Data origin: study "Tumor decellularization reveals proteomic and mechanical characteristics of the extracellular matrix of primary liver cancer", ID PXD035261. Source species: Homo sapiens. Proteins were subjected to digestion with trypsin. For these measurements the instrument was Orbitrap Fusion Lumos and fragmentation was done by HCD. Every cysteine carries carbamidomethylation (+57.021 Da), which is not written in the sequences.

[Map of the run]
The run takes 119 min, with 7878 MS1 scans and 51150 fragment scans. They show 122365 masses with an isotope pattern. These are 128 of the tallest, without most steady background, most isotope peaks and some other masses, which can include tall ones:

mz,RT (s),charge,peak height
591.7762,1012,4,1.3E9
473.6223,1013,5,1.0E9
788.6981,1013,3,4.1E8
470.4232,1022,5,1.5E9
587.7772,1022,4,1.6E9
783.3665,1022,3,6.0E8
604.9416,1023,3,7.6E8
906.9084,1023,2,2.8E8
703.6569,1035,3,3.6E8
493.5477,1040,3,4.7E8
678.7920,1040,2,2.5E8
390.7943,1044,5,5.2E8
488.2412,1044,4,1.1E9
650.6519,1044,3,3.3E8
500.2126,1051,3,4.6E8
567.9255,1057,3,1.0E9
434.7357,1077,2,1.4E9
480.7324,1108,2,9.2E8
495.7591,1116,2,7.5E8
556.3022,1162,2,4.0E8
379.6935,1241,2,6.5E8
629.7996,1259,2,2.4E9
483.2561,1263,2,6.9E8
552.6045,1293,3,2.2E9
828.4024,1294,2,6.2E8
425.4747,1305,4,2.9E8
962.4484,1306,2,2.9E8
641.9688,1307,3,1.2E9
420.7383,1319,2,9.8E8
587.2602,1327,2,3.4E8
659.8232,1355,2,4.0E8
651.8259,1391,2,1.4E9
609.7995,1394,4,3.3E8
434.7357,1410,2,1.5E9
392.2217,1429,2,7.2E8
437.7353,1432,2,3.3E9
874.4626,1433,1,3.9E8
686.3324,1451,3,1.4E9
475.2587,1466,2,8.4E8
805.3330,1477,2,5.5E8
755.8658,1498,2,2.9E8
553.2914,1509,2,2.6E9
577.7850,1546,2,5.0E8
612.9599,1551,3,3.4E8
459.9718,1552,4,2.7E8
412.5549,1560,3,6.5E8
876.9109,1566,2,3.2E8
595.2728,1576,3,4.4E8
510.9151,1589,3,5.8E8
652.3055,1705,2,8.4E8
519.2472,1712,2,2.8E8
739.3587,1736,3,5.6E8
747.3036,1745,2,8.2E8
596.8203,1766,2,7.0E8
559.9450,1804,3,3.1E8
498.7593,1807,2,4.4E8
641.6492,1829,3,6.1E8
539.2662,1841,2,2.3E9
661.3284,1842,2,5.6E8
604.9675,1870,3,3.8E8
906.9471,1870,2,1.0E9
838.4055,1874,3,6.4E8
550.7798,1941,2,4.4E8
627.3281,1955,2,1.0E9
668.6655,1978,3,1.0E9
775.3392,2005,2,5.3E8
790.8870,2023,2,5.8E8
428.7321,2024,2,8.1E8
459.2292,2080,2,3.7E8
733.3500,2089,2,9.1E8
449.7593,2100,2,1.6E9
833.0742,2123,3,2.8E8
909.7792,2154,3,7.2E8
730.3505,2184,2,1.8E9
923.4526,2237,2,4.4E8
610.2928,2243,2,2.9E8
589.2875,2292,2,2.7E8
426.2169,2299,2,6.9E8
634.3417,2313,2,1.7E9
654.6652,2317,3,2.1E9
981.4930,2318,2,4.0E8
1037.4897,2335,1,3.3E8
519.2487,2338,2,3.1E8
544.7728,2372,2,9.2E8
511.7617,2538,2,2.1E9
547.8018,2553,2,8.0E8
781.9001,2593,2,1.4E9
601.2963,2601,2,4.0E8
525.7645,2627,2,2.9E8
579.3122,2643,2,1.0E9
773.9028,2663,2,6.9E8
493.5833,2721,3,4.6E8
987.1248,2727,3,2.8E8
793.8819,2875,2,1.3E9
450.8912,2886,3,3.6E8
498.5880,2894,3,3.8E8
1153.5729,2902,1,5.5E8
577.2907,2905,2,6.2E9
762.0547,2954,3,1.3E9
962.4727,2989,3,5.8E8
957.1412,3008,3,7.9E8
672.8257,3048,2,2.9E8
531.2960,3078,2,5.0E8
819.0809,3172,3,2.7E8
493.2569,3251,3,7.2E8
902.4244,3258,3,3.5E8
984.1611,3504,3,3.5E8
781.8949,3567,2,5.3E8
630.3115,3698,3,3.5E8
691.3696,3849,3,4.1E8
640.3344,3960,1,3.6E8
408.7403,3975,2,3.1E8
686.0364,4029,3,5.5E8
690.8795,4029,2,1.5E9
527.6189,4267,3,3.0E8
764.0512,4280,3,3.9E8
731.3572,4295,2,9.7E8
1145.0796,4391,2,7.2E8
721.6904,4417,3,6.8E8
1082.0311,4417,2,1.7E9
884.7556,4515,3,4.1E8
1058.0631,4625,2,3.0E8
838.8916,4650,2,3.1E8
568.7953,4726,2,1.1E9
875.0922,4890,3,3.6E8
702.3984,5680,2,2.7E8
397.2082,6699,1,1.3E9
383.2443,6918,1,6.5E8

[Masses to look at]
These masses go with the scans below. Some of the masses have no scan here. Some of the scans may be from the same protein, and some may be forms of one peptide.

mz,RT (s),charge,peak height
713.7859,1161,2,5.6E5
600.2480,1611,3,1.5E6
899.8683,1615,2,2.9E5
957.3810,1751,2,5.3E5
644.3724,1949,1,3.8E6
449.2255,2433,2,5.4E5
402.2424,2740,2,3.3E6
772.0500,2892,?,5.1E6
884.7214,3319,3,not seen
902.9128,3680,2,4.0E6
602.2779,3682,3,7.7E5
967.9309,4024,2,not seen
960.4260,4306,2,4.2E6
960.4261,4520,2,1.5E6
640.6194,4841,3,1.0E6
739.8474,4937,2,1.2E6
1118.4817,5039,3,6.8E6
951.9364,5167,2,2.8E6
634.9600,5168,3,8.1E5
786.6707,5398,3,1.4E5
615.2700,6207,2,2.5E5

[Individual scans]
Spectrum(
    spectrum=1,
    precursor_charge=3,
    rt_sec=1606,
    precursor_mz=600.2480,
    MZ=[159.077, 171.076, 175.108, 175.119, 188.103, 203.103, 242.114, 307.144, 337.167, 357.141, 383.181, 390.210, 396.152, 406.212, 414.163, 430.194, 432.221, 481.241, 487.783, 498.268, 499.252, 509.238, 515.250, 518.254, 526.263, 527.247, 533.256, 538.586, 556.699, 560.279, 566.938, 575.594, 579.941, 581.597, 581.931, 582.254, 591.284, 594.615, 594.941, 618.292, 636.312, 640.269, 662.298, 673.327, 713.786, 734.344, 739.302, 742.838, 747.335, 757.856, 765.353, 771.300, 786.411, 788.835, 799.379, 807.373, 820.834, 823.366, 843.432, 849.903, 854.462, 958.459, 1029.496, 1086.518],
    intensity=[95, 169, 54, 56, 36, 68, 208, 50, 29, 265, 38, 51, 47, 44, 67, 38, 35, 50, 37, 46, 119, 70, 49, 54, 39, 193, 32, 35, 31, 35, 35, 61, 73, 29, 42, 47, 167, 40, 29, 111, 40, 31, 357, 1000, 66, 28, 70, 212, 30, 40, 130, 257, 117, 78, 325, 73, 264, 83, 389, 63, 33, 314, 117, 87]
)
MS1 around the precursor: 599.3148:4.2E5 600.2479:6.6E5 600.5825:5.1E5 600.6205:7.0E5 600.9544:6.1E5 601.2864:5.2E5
Marked peaks: 307.144 [y2 +CK] | 406.212 [y3 +V] | 618.292 [y5 +PD] | 747.335 [y6 +E] | 640.269 [y10²⁺] | 713.786 [y11²⁺ +M[+15.9949]] | 771.300 [y12²⁺ +D] | 820.834 [y13²⁺ +V] | 159.077 [b2 +SA] | 739.302 [y12-CH4SO²⁺] | 788.835 [y13-CH4SO²⁺]
What it could be: {"SAVDM[+15.9949]DECKEPDVCK": "90%"}
Source protein: Fibrillin-1 (FBN1, P35555)

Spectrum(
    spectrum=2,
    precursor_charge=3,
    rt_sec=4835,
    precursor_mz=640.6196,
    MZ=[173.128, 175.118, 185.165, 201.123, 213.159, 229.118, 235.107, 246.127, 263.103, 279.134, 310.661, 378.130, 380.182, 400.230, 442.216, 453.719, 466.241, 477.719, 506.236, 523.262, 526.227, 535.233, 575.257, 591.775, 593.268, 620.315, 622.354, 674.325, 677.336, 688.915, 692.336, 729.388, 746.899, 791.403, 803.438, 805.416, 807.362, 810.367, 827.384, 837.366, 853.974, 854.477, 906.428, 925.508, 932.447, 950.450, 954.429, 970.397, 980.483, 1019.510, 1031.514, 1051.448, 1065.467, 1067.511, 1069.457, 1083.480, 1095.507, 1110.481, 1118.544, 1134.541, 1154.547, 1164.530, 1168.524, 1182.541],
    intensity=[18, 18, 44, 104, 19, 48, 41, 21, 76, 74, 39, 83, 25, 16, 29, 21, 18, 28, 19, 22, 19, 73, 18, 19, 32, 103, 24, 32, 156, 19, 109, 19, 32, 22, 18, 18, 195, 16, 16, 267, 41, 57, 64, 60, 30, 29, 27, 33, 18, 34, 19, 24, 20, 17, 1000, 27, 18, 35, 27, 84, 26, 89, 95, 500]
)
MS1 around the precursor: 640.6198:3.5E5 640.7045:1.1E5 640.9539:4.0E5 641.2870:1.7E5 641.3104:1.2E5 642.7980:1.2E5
Marked peaks: 175.118 [y1 +R] | 466.241 [y3 +YQ] | 523.262 [y4 +G] | 620.315 [y5 +P] | 310.661 [y5²⁺] | 677.336 [y6 +G] | 837.366 [y7 +C] | 950.450 [y8 +I] | 1110.481 [y9 +C] | 229.118 [b2 +N[+0.9840]L] | 810.367 [b7] | 970.397 [b8 +C] | 1083.480 [b9 +I] | 506.236 [y4-NH3] | 1065.467 [b9-H2O] | 201.123 [a2]
What it could be: {"N[+0.9840]LIGTYM[+15.9949]CICGPGYQR": "98%"}
Source protein: Fibrillin-1 (FBN1, P35555)

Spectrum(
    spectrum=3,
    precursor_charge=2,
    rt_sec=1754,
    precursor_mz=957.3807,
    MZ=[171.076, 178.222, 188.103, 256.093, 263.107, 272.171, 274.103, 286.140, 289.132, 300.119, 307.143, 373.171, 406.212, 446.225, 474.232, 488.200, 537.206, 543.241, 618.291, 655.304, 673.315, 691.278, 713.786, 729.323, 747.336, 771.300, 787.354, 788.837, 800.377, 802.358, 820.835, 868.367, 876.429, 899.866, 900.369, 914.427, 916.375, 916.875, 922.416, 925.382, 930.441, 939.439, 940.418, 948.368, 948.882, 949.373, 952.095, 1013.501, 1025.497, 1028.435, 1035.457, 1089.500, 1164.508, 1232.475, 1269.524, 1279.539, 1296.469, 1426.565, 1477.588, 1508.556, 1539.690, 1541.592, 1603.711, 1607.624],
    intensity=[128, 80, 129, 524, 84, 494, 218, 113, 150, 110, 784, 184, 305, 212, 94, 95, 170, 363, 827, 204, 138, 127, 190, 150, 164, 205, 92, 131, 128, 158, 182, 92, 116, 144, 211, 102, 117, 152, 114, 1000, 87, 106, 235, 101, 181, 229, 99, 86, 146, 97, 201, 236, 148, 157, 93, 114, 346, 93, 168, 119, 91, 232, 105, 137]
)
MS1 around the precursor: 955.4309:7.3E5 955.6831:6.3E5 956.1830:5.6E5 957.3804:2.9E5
Against scan 1, the neutral mass is about 115.02 Da heavier. Shared peaks include scan 1's y2, y3, y5, y6, y11²⁺, y12²⁺ and y13²⁺. Moved by the same mass: scan 1's b2 to 274.103 (b3 here).
Marked peaks: 307.143 [y2 +CK] | 406.212 [y3 +V] | 618.291 [y5 +PD] | 747.336 [y6 +E] | 1035.457 [y8 +CK] | 1164.508 [y9 +E] | 1279.539 [y10 +D] | 1426.565 [y11 +M[+15.9949]] | 713.786 [y11²⁺] | 1541.592 [y12 +D] | 771.300 [y12²⁺] | 820.835 [y13²⁺ +V] | 899.866 [y15²⁺ +SA] | 274.103 [b3 +DSA] | 373.171 [b4 +V] | 488.200 [b5 +D] | 1296.469 [b11] | 1508.556 [b13 +PD] | 1607.624 [b14 +V] | 289.132 [y2-H2O] | 729.323 [y6-H2O] | 1477.588 [y12-CH4SO] | 788.837 [y13-CH4SO²⁺] | 256.093 [b3-H2O] | 1232.475 [b11-CH4SO] | 925.382 [p-CH4SO²⁺] | 948.368 [p-H2O²⁺] | 286.140 [AVD internal] | 900.369 [y15²⁺ iso1]
What it could be: {"DSAVDM[+15.9949]DECKEPDVCK": "99%"}
Source protein: Fibrillin-1 (FBN1, P35555)

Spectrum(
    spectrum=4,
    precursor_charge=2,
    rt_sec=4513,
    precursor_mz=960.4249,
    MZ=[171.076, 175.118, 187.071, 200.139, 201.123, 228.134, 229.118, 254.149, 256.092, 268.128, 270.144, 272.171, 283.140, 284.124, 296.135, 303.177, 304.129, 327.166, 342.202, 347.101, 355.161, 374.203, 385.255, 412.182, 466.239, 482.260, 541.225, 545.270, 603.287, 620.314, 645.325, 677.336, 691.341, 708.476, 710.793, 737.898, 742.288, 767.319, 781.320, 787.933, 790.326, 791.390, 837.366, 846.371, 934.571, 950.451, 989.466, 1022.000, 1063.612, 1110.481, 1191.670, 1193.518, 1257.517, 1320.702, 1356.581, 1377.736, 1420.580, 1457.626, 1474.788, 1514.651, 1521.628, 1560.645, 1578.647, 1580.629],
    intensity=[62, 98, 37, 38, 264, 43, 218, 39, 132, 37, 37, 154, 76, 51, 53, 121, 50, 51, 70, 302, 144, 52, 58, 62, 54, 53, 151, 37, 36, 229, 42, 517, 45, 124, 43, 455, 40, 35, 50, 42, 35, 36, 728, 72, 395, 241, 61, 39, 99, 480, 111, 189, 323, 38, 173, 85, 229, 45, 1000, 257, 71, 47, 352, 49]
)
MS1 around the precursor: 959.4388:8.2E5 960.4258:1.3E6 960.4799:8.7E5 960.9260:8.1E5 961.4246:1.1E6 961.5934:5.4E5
The same neutral mass as scan 2, at another charge, but 5 min earlier. Shared peaks include scan 2's b2, y1, y3, y5, y6, y7, y8 and y9.
Marked peaks: 175.118 [y1 +R] | 303.177 [y2 +Q] | 466.239 [y3 +Y] | 620.314 [y5 +PG] | 677.336 [y6 +G] | 837.366 [y7 +C] | 950.451 [y8 +I] | 1110.481 [y9 +C] | 1257.517 [y10 +M[+15.9949]] | 1420.580 [y11 +Y] | 710.793 [y11²⁺] | 1521.628 [y12 +T] | 1578.647 [y13 +G] | 846.371 [y14²⁺ +I] | 229.118 [b2 +N[+0.9840]L] | 342.202 [b3 +I] | 603.287 [y5-NH3] | 1193.518 [y10-CH4SO] | 1356.581 [y11-CH4SO] | 1457.626 [y12-CH4SO] | 1514.651 [y13-CH4SO] | 1560.645 [y13-H2O] | 781.320 [y13-NH3²⁺] | 482.260 [b5-H2O] | 645.325 [b6-H2O] | 201.123 [a2]
What it could be: {"N[+0.9840]LIGTYM[+15.9949]CICGPGYQR": "98%"}
Source protein: Fibrillin-1 (FBN1, P35555)

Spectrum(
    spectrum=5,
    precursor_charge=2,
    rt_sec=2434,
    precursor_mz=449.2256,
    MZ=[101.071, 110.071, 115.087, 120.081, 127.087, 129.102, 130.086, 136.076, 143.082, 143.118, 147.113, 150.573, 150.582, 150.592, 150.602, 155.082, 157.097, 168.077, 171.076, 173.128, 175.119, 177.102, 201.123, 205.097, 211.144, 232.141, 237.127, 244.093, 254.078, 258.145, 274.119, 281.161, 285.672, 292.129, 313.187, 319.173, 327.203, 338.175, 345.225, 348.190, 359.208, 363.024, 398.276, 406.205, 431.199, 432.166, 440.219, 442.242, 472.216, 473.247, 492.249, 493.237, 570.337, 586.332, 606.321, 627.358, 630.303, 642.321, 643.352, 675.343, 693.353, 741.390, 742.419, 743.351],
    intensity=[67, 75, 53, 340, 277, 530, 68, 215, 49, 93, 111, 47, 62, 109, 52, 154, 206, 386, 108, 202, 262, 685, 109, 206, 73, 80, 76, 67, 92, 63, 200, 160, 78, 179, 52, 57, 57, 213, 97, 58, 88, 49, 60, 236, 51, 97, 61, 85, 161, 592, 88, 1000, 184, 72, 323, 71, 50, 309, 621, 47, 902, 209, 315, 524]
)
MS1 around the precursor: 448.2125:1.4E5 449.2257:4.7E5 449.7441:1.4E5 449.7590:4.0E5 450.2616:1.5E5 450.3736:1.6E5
Marked peaks: 175.119 [y1 +R] | 232.141 [y2 +G] | 319.173 [y3 +S] | 406.205 [y4 +S] | 493.237 [y5 +S] | 606.321 [y6 +L] | 693.353 [y7 +S] | 205.097 [b2 +GF] | 292.129 [b3 +S] | 492.249 [b5 +LS] | 675.343 [y7-H2O] | 338.175 [y7-H2O²⁺] | 274.119 [b3-H2O] | 177.102 [a2] | 440.219 [p-H2O²⁺] | 348.190 [FSL internal] | 120.081 [F immonium]
What it could be: {"GFSLSSSGR": "99%"}
Source protein: Fibrillin-1 (FBN1, P35555)

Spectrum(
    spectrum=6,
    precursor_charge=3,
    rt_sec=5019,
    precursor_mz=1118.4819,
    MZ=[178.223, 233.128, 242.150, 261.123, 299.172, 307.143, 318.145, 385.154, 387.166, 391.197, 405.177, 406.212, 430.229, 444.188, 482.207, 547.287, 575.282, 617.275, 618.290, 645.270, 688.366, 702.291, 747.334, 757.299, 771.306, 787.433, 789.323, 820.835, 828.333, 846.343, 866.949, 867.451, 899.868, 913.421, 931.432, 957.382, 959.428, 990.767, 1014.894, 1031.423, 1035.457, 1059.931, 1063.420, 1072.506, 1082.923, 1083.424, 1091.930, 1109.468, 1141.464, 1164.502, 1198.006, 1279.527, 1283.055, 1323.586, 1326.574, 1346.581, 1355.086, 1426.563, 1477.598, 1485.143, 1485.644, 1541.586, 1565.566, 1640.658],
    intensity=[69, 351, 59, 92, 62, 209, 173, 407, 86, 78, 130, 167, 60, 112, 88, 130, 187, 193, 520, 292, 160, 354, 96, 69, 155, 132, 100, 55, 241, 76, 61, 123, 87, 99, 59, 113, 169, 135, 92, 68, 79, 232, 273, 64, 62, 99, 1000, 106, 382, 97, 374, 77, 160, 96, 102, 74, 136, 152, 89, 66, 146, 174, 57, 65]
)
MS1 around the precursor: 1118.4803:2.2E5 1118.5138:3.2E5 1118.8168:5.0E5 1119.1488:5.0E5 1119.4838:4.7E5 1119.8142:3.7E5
Against scan 3, this peptide measures about 1439.68 Da heavier. Shared peaks include that scan's y8, y9, y10, y11, y12, y12²⁺, y13²⁺ and y15²⁺.
Marked peaks: 307.143 [y2 +CK] | 406.212 [y3 +V] | 261.123 [y4²⁺ +D] | 618.290 [y5 +P] | 747.334 [y6 +E] | 1035.457 [y8 +CK] | 1164.502 [y9 +E] | 1279.527 [y10 +D] | 1426.563 [y11 +M[+15.9949]] | 1541.586 [y12 +D] | 771.306 [y12²⁺] | 1640.658 [y13 +V] | 820.835 [y13²⁺] | 899.868 [y15²⁺ +SA] | 957.382 [y16²⁺ +D] | 1014.894 [y17²⁺ +D] | 1063.420 [y18²⁺ +P] | 1091.930 [y19²⁺ +G] | 1141.464 [y20²⁺ +V] | 1198.006 [y21²⁺ +I] | 1283.055 [y23²⁺ +GI] | 1326.574 [y24²⁺ +S] | 1355.086 [y25²⁺ +G] | 1485.143 [y27²⁺ +PY] | 385.154 [b3 +[-17.0265]-QIC] | 482.207 [b4 +P] | 645.270 [b5 +Y] | 702.291 [b6 +G] | 789.323 [b7 +S] | 846.343 [b8 +G] | 959.428 [b9 +I] | 1072.506 [b10 +I] | 1477.598 [y12-CH4SO] | 1031.423 [y18-CH4SO²⁺] | 1059.931 [y19-CH4SO²⁺] | 1082.923 [y19-H2O²⁺] | 1083.424 [y19-NH3²⁺] | 1109.468 [y20-CH4SO²⁺] | 1346.581 [y25-NH3²⁺] | 828.333 [b8-H2O] | 617.275 [a5] | 931.432 [a9] | 318.145 [PYG internal] | 405.177 [PYGS internal] | 575.282 [PYGSGI internal] | 1485.644 [y27²⁺ iso1]
What it could be: {"[-17.0265]-QICPYGSGIIVGPDDSAVDM[+15.9949]DECKEPDVCK": "99%"}
Source protein: Fibrillin-1 (FBN1, P35555)

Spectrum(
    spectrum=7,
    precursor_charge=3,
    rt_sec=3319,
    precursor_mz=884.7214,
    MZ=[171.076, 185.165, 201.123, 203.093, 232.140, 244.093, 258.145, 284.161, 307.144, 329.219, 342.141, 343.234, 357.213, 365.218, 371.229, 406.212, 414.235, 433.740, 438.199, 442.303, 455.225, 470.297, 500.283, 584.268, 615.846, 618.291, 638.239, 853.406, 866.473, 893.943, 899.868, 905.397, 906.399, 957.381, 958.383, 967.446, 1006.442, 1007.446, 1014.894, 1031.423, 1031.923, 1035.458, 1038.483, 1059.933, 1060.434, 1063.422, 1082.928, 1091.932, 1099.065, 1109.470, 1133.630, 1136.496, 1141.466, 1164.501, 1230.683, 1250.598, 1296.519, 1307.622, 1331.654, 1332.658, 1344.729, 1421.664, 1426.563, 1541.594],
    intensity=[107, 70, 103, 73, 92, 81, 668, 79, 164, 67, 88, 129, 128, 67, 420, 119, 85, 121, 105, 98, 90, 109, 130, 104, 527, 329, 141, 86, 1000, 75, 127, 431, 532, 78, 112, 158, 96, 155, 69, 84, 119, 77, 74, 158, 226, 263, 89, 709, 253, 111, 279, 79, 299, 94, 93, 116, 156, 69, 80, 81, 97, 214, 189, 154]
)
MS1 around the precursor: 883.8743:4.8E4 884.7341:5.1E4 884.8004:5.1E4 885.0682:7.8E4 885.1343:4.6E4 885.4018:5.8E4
Compared with scan 3, the neutral mass is about 738.40 Da heavier. Recurring here: scan 3's y2, y3, y5, y8, y9, y11, y12 and y15²⁺.
Marked peaks: 307.144 [y2 +CK] | 406.212 [y3 +V] | 618.291 [y5 +PD] | 1035.458 [y8 +CKE] | 1164.501 [y9 +E] | 1426.563 [y11 +M[+15.9949]D] | 1541.594 [y12 +D] | 899.868 [y15²⁺ +SAV] | 957.381 [y16²⁺ +D] | 1014.894 [y17²⁺ +D] | 1063.422 [y18²⁺ +P] | 1091.932 [y19²⁺ +G] | 1141.466 [y20²⁺ +V] | 258.145 [b3 +SGI] | 371.229 [b4 +I] | 470.297 [b5 +V] | 1031.423 [y18-CH4SO²⁺] | 1059.933 [y19-CH4SO²⁺] | 1082.928 [y19-H2O²⁺] | 1109.470 [y20-CH4SO²⁺] | 343.234 [a4] | 442.303 [a5] | 1031.923 [y18-CH4SO²⁺ iso1] | 1060.434 [y19-CH4SO²⁺ iso1]
What it could be: {"SGIIVGPDDSAVDM[+15.9949]DECKEPDVCK": "99%"}
Source protein: Fibrillin-1 (FBN1, P35555)

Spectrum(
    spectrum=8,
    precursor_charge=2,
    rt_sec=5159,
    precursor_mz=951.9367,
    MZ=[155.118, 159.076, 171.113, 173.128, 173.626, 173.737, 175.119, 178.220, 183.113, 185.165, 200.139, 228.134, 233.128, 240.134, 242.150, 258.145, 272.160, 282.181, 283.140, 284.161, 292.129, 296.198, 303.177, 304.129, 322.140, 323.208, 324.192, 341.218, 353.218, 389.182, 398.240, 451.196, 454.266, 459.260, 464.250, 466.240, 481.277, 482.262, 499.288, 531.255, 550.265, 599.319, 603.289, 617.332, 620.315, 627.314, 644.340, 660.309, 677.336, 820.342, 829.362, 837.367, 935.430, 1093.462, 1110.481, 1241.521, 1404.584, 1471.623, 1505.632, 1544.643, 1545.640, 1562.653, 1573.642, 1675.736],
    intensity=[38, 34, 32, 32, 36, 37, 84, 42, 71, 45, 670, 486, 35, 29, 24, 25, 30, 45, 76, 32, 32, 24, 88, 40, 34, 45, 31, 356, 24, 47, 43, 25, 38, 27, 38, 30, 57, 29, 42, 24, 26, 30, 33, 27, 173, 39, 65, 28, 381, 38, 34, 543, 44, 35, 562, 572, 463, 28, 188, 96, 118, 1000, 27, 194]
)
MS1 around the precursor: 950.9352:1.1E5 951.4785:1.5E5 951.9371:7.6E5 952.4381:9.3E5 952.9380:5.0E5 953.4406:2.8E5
Against scan 4, the neutral mass is about 16.98 Da lighter. Recurring here: that scan's y1, y2, y3, y5, y6, y7 and y9.
Marked peaks: 175.119 [y1 +R] | 303.177 [y2 +Q] | 466.240 [y3 +Y] | 620.315 [y5 +PG] | 677.336 [y6 +G] | 837.367 [y7 +C] | 1110.481 [y9 +CI] | 1241.521 [y10 +M] | 1404.584 [y11 +Y] | 1505.632 [y12 +T] | 1562.653 [y13 +G] | 1675.736 [y14 +I] | 228.134 [b2 +NL] | 341.218 [b3 +I] | 398.240 [b4 +G] | 499.288 [b5 +T] | 603.289 [y5-NH3] | 660.309 [y6-NH3] | 820.342 [y7-NH3] | 1093.462 [y9-NH3] | 1544.643 [y13-H2O] | 1545.640 [y13-NH3] | 829.362 [y14-H2O²⁺] | 323.208 [b3-H2O] | 324.192 [b3-NH3] | 481.277 [b5-H2O] | 482.262 [b5-NH3] | 644.340 [b6-H2O] | 200.139 [a2] | 159.076 [GT internal] | 171.113 [IG internal] | 272.160 [IGT internal] | 292.129 [YQ internal] | 304.129 [GTY-H2O internal] | 322.140 [GTY internal]
What it could be: {"NLIGTYMCICGPGYQR": "99%"}
Source protein: Fibrillin-1 (FBN1, P35555)

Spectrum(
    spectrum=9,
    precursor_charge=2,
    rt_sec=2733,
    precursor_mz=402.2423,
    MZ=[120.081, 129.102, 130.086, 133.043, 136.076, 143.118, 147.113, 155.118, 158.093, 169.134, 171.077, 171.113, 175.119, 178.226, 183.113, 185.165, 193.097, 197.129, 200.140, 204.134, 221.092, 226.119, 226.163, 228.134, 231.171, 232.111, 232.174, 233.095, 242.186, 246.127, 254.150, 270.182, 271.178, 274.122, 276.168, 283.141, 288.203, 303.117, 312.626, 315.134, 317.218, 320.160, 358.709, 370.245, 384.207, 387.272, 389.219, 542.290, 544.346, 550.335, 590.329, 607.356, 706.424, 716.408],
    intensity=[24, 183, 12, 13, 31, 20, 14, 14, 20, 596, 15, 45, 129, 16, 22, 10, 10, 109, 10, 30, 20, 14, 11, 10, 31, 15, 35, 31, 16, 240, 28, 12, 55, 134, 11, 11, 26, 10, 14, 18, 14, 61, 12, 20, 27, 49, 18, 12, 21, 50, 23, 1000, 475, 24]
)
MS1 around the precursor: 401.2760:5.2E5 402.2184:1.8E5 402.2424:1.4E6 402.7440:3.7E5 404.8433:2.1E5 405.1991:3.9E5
Marked peaks: 175.119 [y1 +R] | 288.203 [y2 +L] | 387.272 [y3 +V] | 550.335 [y4 +Y] | 607.356 [y5 +G] | 706.424 [y6 +V] | 197.129 [b2 +PV] | 254.150 [b3 +G] | 158.093 [y1-NH3] | 271.178 [y2-NH3] | 370.245 [y3-NH3] | 590.329 [y5-NH3] | 169.134 [a2] | 193.097 [GY-CO internal] | 221.092 [GY internal] | 320.160 [VGY internal] | 136.076 [Y immonium]
What it could be: {"PVGYVLR": "99%"}
Source protein: Fibrillin-1 (FBN1, P35555)

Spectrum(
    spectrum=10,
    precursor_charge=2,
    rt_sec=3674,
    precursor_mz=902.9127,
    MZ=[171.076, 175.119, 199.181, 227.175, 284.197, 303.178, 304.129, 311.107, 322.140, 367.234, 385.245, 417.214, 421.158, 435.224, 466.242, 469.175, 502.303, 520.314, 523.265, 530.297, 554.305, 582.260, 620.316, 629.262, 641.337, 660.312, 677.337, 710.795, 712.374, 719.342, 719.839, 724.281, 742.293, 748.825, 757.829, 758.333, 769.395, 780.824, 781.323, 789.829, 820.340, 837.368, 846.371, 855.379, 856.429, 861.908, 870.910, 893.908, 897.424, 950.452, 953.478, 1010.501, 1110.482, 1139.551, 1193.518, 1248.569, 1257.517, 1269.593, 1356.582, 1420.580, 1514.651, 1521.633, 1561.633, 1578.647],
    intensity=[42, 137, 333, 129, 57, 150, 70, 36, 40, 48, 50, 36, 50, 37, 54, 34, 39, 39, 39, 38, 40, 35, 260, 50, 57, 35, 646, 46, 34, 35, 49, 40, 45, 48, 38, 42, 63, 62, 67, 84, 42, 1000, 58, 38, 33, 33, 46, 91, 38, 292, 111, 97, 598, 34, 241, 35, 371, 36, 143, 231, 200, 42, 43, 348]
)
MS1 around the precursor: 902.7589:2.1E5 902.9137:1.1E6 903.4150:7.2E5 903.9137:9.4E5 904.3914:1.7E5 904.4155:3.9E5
Relative to scan 8, the neutral mass is about 98.05 Da lighter. Shared peaks include that scan's y1, y2, y3, y5, y6, y7 and y9.
Marked peaks: 175.119 [y1 +R] | 303.178 [y2 +Q] | 466.242 [y3 +Y] | 523.265 [y4 +G] | 620.316 [y5 +P] | 677.337 [y6 +G] | 837.368 [y7 +C] | 950.452 [y8 +I] | 1110.482 [y9 +C] | 1257.517 [y10 +M[+15.9949]] | 629.262 [y10²⁺] | 1420.580 [y11 +Y] | 710.795 [y11²⁺] | 1521.633 [y12 +T] | 1578.647 [y13 +G] | 789.829 [y13²⁺] | 846.371 [y14²⁺ +I] | 227.175 [b2 +LI] | 284.197 [b3 +G] | 385.245 [b4 +T] | 855.379 [b7 +YM[+15.9949]C] | 660.312 [y6-NH3] | 820.340 [y7-NH3] | 1193.518 [y10-CH4SO] | 1356.582 [y11-CH4SO] | 1514.651 [y13-CH4SO] | 1561.633 [y13-NH3] | 757.829 [y13-CH4SO²⁺] | 780.824 [y13-H2O²⁺] | 781.323 [y13-NH3²⁺] | 367.234 [b4-H2O] | 530.297 [b5-H2O] | 199.181 [a2] | 870.910 [p-CH4SO²⁺] | 893.908 [p-H2O²⁺] | 304.129 [GTY-H2O internal] | 311.107 [YM[+15.9949] internal] | 322.140 [GTY internal] | 421.158 [M[+15.9949]CI internal] | 435.224 [IGTY internal] | 469.175 [GTYM[+15.9949] internal] | 758.333 [y13-CH4SO²⁺ iso1]
What it could be: {"LIGTYM[+15.9949]CICGPGYQR": "99%"}
Source protein: Fibrillin-1 (FBN1, P35555)

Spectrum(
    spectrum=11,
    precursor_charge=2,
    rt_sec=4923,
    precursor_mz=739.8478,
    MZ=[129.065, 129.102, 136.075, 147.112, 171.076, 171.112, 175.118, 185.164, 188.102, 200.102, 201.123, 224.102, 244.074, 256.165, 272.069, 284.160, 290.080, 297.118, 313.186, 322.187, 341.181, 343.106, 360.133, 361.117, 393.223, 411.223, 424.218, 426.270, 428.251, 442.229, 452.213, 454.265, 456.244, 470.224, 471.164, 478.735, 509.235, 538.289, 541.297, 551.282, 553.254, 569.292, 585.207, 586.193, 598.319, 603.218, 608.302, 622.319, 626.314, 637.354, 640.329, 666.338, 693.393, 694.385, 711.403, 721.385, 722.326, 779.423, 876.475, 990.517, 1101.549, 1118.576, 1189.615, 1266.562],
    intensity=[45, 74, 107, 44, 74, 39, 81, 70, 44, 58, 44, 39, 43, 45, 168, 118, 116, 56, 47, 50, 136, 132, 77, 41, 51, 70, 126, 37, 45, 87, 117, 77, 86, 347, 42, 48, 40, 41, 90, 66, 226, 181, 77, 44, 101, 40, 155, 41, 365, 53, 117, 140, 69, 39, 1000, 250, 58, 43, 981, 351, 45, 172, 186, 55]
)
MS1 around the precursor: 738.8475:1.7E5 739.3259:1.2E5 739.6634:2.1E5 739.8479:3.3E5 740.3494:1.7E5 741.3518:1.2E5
Marked peaks: 175.118 [y1 +R] | 322.187 [y2 +F] | 393.223 [y3 +A] | 553.254 [y4 +C] | 666.338 [y5 +L] | 779.423 [y6 +L] | 876.475 [y7 +P] | 990.517 [y8 +N] | 1118.576 [y9 +Q] | 1189.615 [y10 +A] | 290.080 [b2 +EC] | 361.117 [b3 +A] | 603.218 [b5 +QN] | 1101.549 [y9-NH3] | 551.282 [y9-NH3²⁺] | 272.069 [b2-H2O] | 343.106 [b3-H2O] | 471.164 [b4-H2O] | 585.207 [b5-H2O] | 586.193 [b5-NH3] | 360.133 [CAQ internal]
What it could be: {"ECAQNPLLCAFR": "99%"}
Source protein: Fibrillin-1 (FBN1, P35555) (or a close relative)

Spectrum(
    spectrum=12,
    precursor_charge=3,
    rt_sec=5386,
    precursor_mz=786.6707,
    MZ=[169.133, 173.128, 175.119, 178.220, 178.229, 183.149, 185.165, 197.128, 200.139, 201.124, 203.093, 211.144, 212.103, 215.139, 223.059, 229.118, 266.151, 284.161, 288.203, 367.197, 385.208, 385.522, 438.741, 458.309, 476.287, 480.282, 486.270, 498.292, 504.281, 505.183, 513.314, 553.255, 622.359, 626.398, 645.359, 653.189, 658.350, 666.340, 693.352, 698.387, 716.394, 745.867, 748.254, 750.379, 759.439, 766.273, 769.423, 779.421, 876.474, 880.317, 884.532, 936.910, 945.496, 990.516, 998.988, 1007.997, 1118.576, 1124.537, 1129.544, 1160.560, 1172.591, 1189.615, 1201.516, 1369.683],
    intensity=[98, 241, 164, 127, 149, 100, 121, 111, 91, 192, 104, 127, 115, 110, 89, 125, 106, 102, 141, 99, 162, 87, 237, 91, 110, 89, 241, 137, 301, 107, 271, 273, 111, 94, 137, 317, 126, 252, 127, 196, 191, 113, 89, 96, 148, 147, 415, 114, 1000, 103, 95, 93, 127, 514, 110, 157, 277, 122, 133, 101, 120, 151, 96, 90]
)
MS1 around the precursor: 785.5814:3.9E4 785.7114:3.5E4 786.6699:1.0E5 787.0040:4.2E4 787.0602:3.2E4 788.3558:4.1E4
Compared with scan 11, this peptide measures about 879.31 Da heavier. The peaks in common include that scan's y1, y4, y5, y6, y7, y8, y9 and y10.
Marked peaks: 175.119 [y1 +R] | 553.255 [y4 +CAF] | 666.340 [y5 +L] | 779.421 [y6 +L] | 876.474 [y7 +P] | 438.741 [y7²⁺] | 990.516 [y8 +N] | 1118.576 [y9 +Q] | 1189.615 [y10 +A] | 653.189 [b5] | 766.273 [b6 +I] | 880.317 [b7 +N] | 1172.591 [y10-NH3]
What it could be: {"M[+15.9949]TCEDINECAQNPLLCAFR": "99%"}
Source protein: Fibrillin-1 (FBN1, P35555)

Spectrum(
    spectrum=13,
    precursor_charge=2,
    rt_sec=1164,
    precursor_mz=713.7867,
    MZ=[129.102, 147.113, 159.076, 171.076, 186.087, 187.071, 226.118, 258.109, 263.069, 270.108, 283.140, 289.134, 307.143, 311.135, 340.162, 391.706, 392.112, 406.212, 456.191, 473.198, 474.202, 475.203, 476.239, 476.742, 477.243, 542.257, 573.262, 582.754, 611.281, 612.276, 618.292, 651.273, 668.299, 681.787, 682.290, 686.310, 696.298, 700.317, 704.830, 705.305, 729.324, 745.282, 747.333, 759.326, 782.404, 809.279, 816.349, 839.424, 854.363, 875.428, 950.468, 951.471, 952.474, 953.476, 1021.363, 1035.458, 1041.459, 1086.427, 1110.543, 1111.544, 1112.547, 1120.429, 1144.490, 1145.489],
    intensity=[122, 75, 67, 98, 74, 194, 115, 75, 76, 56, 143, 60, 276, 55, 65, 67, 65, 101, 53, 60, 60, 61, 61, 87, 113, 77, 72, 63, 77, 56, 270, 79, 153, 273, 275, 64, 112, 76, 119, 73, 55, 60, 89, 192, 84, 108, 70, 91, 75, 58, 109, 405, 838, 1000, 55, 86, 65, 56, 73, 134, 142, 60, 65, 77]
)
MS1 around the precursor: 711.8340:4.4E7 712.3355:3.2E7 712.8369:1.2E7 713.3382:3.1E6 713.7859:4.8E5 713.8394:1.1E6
Against scan 1, this peptide measures about 372.16 Da lighter. Recurring here: scan 1's y2, y3, y5 and y6.
Marked peaks: 147.113 [y1 +K] | 307.143 [y2 +C] | 406.212 [y3 +V] | 618.292 [y5 +PD] | 747.333 [y6 +E] | 875.428 [y7 +K] | 1035.458 [y8 +C] | 582.754 [y9²⁺ +E] | 263.069 [b2 +M[+15.9949]D] | 392.112 [b3 +E] | 809.279 [b6 +CKE] | 1021.363 [b8 +PD] | 1120.429 [b9 +V] | 129.102 [y1-H2O] | 289.134 [y2-H2O] | 729.324 [y6-H2O] | 745.282 [b6-CH4SO] | 681.787 [p-CH4SO²⁺] | 682.290 [p-CH4SO²⁺ iso1]
What it could be: {"M[+15.9949]DECKEPDVCK": "99%"}
Source protein: Fibrillin-1 (FBN1, P35555)

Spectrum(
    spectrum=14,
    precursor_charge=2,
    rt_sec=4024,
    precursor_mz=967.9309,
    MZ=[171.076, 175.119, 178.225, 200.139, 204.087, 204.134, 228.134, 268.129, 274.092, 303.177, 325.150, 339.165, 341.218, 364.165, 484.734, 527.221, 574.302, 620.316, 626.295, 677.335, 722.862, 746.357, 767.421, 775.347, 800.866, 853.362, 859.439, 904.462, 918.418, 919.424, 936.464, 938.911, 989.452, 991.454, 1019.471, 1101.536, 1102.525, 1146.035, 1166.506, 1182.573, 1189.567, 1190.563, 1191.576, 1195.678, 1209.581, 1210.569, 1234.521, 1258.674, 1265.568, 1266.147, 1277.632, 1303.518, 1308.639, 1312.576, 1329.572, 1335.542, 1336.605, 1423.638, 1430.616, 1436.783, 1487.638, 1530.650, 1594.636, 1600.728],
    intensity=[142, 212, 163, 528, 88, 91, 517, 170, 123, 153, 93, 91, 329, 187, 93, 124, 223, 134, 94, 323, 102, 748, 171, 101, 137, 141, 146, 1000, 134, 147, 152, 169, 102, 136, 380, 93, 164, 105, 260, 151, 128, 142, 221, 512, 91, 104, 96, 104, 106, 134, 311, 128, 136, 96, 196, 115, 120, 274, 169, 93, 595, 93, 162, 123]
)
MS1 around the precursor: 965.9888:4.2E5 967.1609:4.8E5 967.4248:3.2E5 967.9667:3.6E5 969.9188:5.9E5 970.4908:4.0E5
Marked peaks: 175.119 [y1 +R] | 303.177 [y2 +Q] | 620.316 [y5 +PGY] | 677.335 [y6 +G] | 1594.636 [y13] | 228.134 [b2 +NL] | 341.218 [b3 +I] | 200.139 [a2]
What it could be: {"NLIGTYM[+31.9898]CICGPGYQR": "40%", "none of these": "60%"}
Source protein: Fibrillin-1 (FBN1, P35555), if the peptide is right

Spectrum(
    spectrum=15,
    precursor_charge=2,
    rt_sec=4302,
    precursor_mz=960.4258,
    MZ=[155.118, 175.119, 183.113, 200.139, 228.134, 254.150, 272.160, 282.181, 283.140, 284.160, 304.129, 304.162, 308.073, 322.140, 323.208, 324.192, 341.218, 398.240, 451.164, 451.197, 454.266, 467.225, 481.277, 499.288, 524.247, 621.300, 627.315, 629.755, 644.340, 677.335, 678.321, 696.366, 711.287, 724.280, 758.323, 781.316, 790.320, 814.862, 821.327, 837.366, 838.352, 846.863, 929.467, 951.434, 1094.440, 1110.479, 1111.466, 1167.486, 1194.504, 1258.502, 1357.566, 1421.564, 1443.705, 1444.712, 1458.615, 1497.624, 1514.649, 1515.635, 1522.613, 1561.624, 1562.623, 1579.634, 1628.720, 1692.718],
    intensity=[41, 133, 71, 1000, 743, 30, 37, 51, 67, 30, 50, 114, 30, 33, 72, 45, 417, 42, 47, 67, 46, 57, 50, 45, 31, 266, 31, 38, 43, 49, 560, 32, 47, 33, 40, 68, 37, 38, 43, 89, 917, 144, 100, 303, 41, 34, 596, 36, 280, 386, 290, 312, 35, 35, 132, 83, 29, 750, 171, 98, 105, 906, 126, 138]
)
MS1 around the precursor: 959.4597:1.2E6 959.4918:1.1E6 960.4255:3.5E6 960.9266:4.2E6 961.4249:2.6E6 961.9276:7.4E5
Against scan 8, the neutral mass is about 16.98 Da heavier. The peaks in common include that scan's b2, b3, b4, b5 and y1. Shifted by that mass: that scan's y10 to 1258.502, y11 to 1421.564, y12 to 1522.613, y13 to 1579.634, y14 to 1692.718.
Marked peaks: 175.119 [y1 +R] | 304.162 [y2 +Q[+0.9840]] | 467.225 [y3 +Y] | 524.247 [y4 +G] | 621.300 [y5 +P] | 678.321 [y6 +G] | 838.352 [y7 +C] | 951.434 [y8 +I] | 1111.466 [y9 +C] | 1258.502 [y10 +M[+15.9949]] | 629.755 [y10²⁺] | 1421.564 [y11 +Y] | 711.287 [y11²⁺] | 1522.613 [y12 +T] | 1579.634 [y13 +G] | 790.320 [y13²⁺] | 1692.718 [y14 +I] | 846.863 [y14²⁺] | 228.134 [b2 +NL] | 341.218 [b3 +I] | 398.240 [b4 +G] | 499.288 [b5 +T] | 821.327 [y7-NH3] | 1094.440 [y9-NH3] | 1194.504 [y10-CH4SO] | 1357.566 [y11-CH4SO] | 1458.615 [y12-CH4SO] | 1515.635 [y13-CH4SO] | 1561.624 [y13-H2O] | 758.323 [y13-CH4SO²⁺] | 781.316 [y13-H2O²⁺] | 1628.720 [y14-CH4SO] | 814.862 [y14-CH4SO²⁺] | 323.208 [b3-H2O] | 324.192 [b3-NH3] | 481.277 [b5-H2O] | 644.340 [b6-H2O] | 200.139 [a2] | 254.150 [IGT-H2O internal] | 272.160 [IGT internal] | 304.129 [GTY-H2O internal] | 308.073 [M[+15.9949]C internal] | 322.140 [GTY internal] | 1562.623 [y13-H2O iso1]
What it could be: {"NLIGTYM[+15.9949]CICGPGYQ[+0.9840]R": "99%"}
Source protein: Fibrillin-1 (FBN1, P35555)

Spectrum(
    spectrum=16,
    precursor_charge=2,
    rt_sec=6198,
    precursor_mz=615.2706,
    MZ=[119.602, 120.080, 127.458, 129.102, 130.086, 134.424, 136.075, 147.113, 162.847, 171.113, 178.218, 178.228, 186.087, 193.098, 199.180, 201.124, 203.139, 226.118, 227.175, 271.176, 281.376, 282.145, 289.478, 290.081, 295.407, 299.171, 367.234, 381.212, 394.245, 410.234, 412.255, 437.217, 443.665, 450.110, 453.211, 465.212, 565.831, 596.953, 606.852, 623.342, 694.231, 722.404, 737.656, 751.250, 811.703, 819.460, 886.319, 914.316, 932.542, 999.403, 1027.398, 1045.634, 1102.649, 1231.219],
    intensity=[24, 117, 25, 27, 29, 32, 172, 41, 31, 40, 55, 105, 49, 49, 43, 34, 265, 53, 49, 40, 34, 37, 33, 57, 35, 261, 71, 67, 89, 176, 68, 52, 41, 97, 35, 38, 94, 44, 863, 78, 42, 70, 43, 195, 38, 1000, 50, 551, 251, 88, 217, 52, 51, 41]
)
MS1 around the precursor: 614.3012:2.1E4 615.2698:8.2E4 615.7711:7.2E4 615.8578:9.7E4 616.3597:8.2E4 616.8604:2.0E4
Marked peaks: 203.139 [y2 +LA] | 290.081 [b2 +CE] | 450.110 [b3 +C] | 694.231 [b5 +PF] | 751.250 [b6 +G] | 914.316 [b7 +Y] | 1027.398 [b8 +I] | 886.319 [a7] | 999.403 [a8] | 465.212 [PFGY internal] | 120.080 [F immonium] | 136.075 [Y immonium]
What it could be: {"CECPFGYILA": "99%"}
Source protein: Fibrillin-1 (FBN1, P35555)

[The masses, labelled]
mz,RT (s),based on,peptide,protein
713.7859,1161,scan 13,M[+15.9949]DECKEPDVCK,FBN1
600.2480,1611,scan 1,SAVDM[+15.9949]DECKEPDVCK,FBN1
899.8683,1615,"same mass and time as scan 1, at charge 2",SAVDM[+15.9949]DECKEPDVCK,FBN1
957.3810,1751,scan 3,DSAVDM[+15.9949]DECKEPDVCK,FBN1
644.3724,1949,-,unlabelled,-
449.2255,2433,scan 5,GFSLSSSGR,FBN1
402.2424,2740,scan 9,PVGYVLR,FBN1
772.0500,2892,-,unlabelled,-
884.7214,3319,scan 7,SGIIVGPDDSAVDM[+15.9949]DECKEPDVCK,FBN1
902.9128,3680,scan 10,LIGTYM[+15.9949]CICGPGYQR,FBN1
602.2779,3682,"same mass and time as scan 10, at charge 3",LIGTYM[+15.9949]CICGPGYQR,FBN1
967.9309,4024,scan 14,NLIGTYM[+31.9898]CICGPGYQR (only a guess),"FBN1, if the peptide is right"
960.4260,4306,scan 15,NLIGTYM[+15.9949]CICGPGYQ[+0.9840]R,FBN1
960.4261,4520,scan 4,N[+0.9840]LIGTYM[+15.9949]CICGPGYQR,FBN1
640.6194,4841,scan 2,N[+0.9840]LIGTYM[+15.9949]CICGPGYQR,FBN1
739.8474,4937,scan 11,ECAQNPLLCAFR,FBN1 (or a close relative)
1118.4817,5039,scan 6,[-17.0265]-QICPYGSGIIVGPDDSAVDM[+15.9949]DECKEPDVCK,FBN1
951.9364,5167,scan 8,NLIGTYMCICGPGYQR,FBN1
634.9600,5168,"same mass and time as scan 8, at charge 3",NLIGTYMCICGPGYQR,FBN1
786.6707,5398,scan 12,M[+15.9949]TCEDINECAQNPLLCAFR,FBN1
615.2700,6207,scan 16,CECPFGYILA,FBN1

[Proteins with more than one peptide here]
- Scans 1, 2, 3, 4, 5, 6, 7, 8, 9, 10, 11, 12, 13, 15 and 16: 12 peptides of Fibrillin-1 (FBN1, P35555). These scans cover residues 2043-2051, 2109-2138, 2151-2160, 2202-2220, 2233-2239 and 2267-2282 of its 2871 residues. 1 of the peptides could also come from a close relative. Scan 14 may belong here too.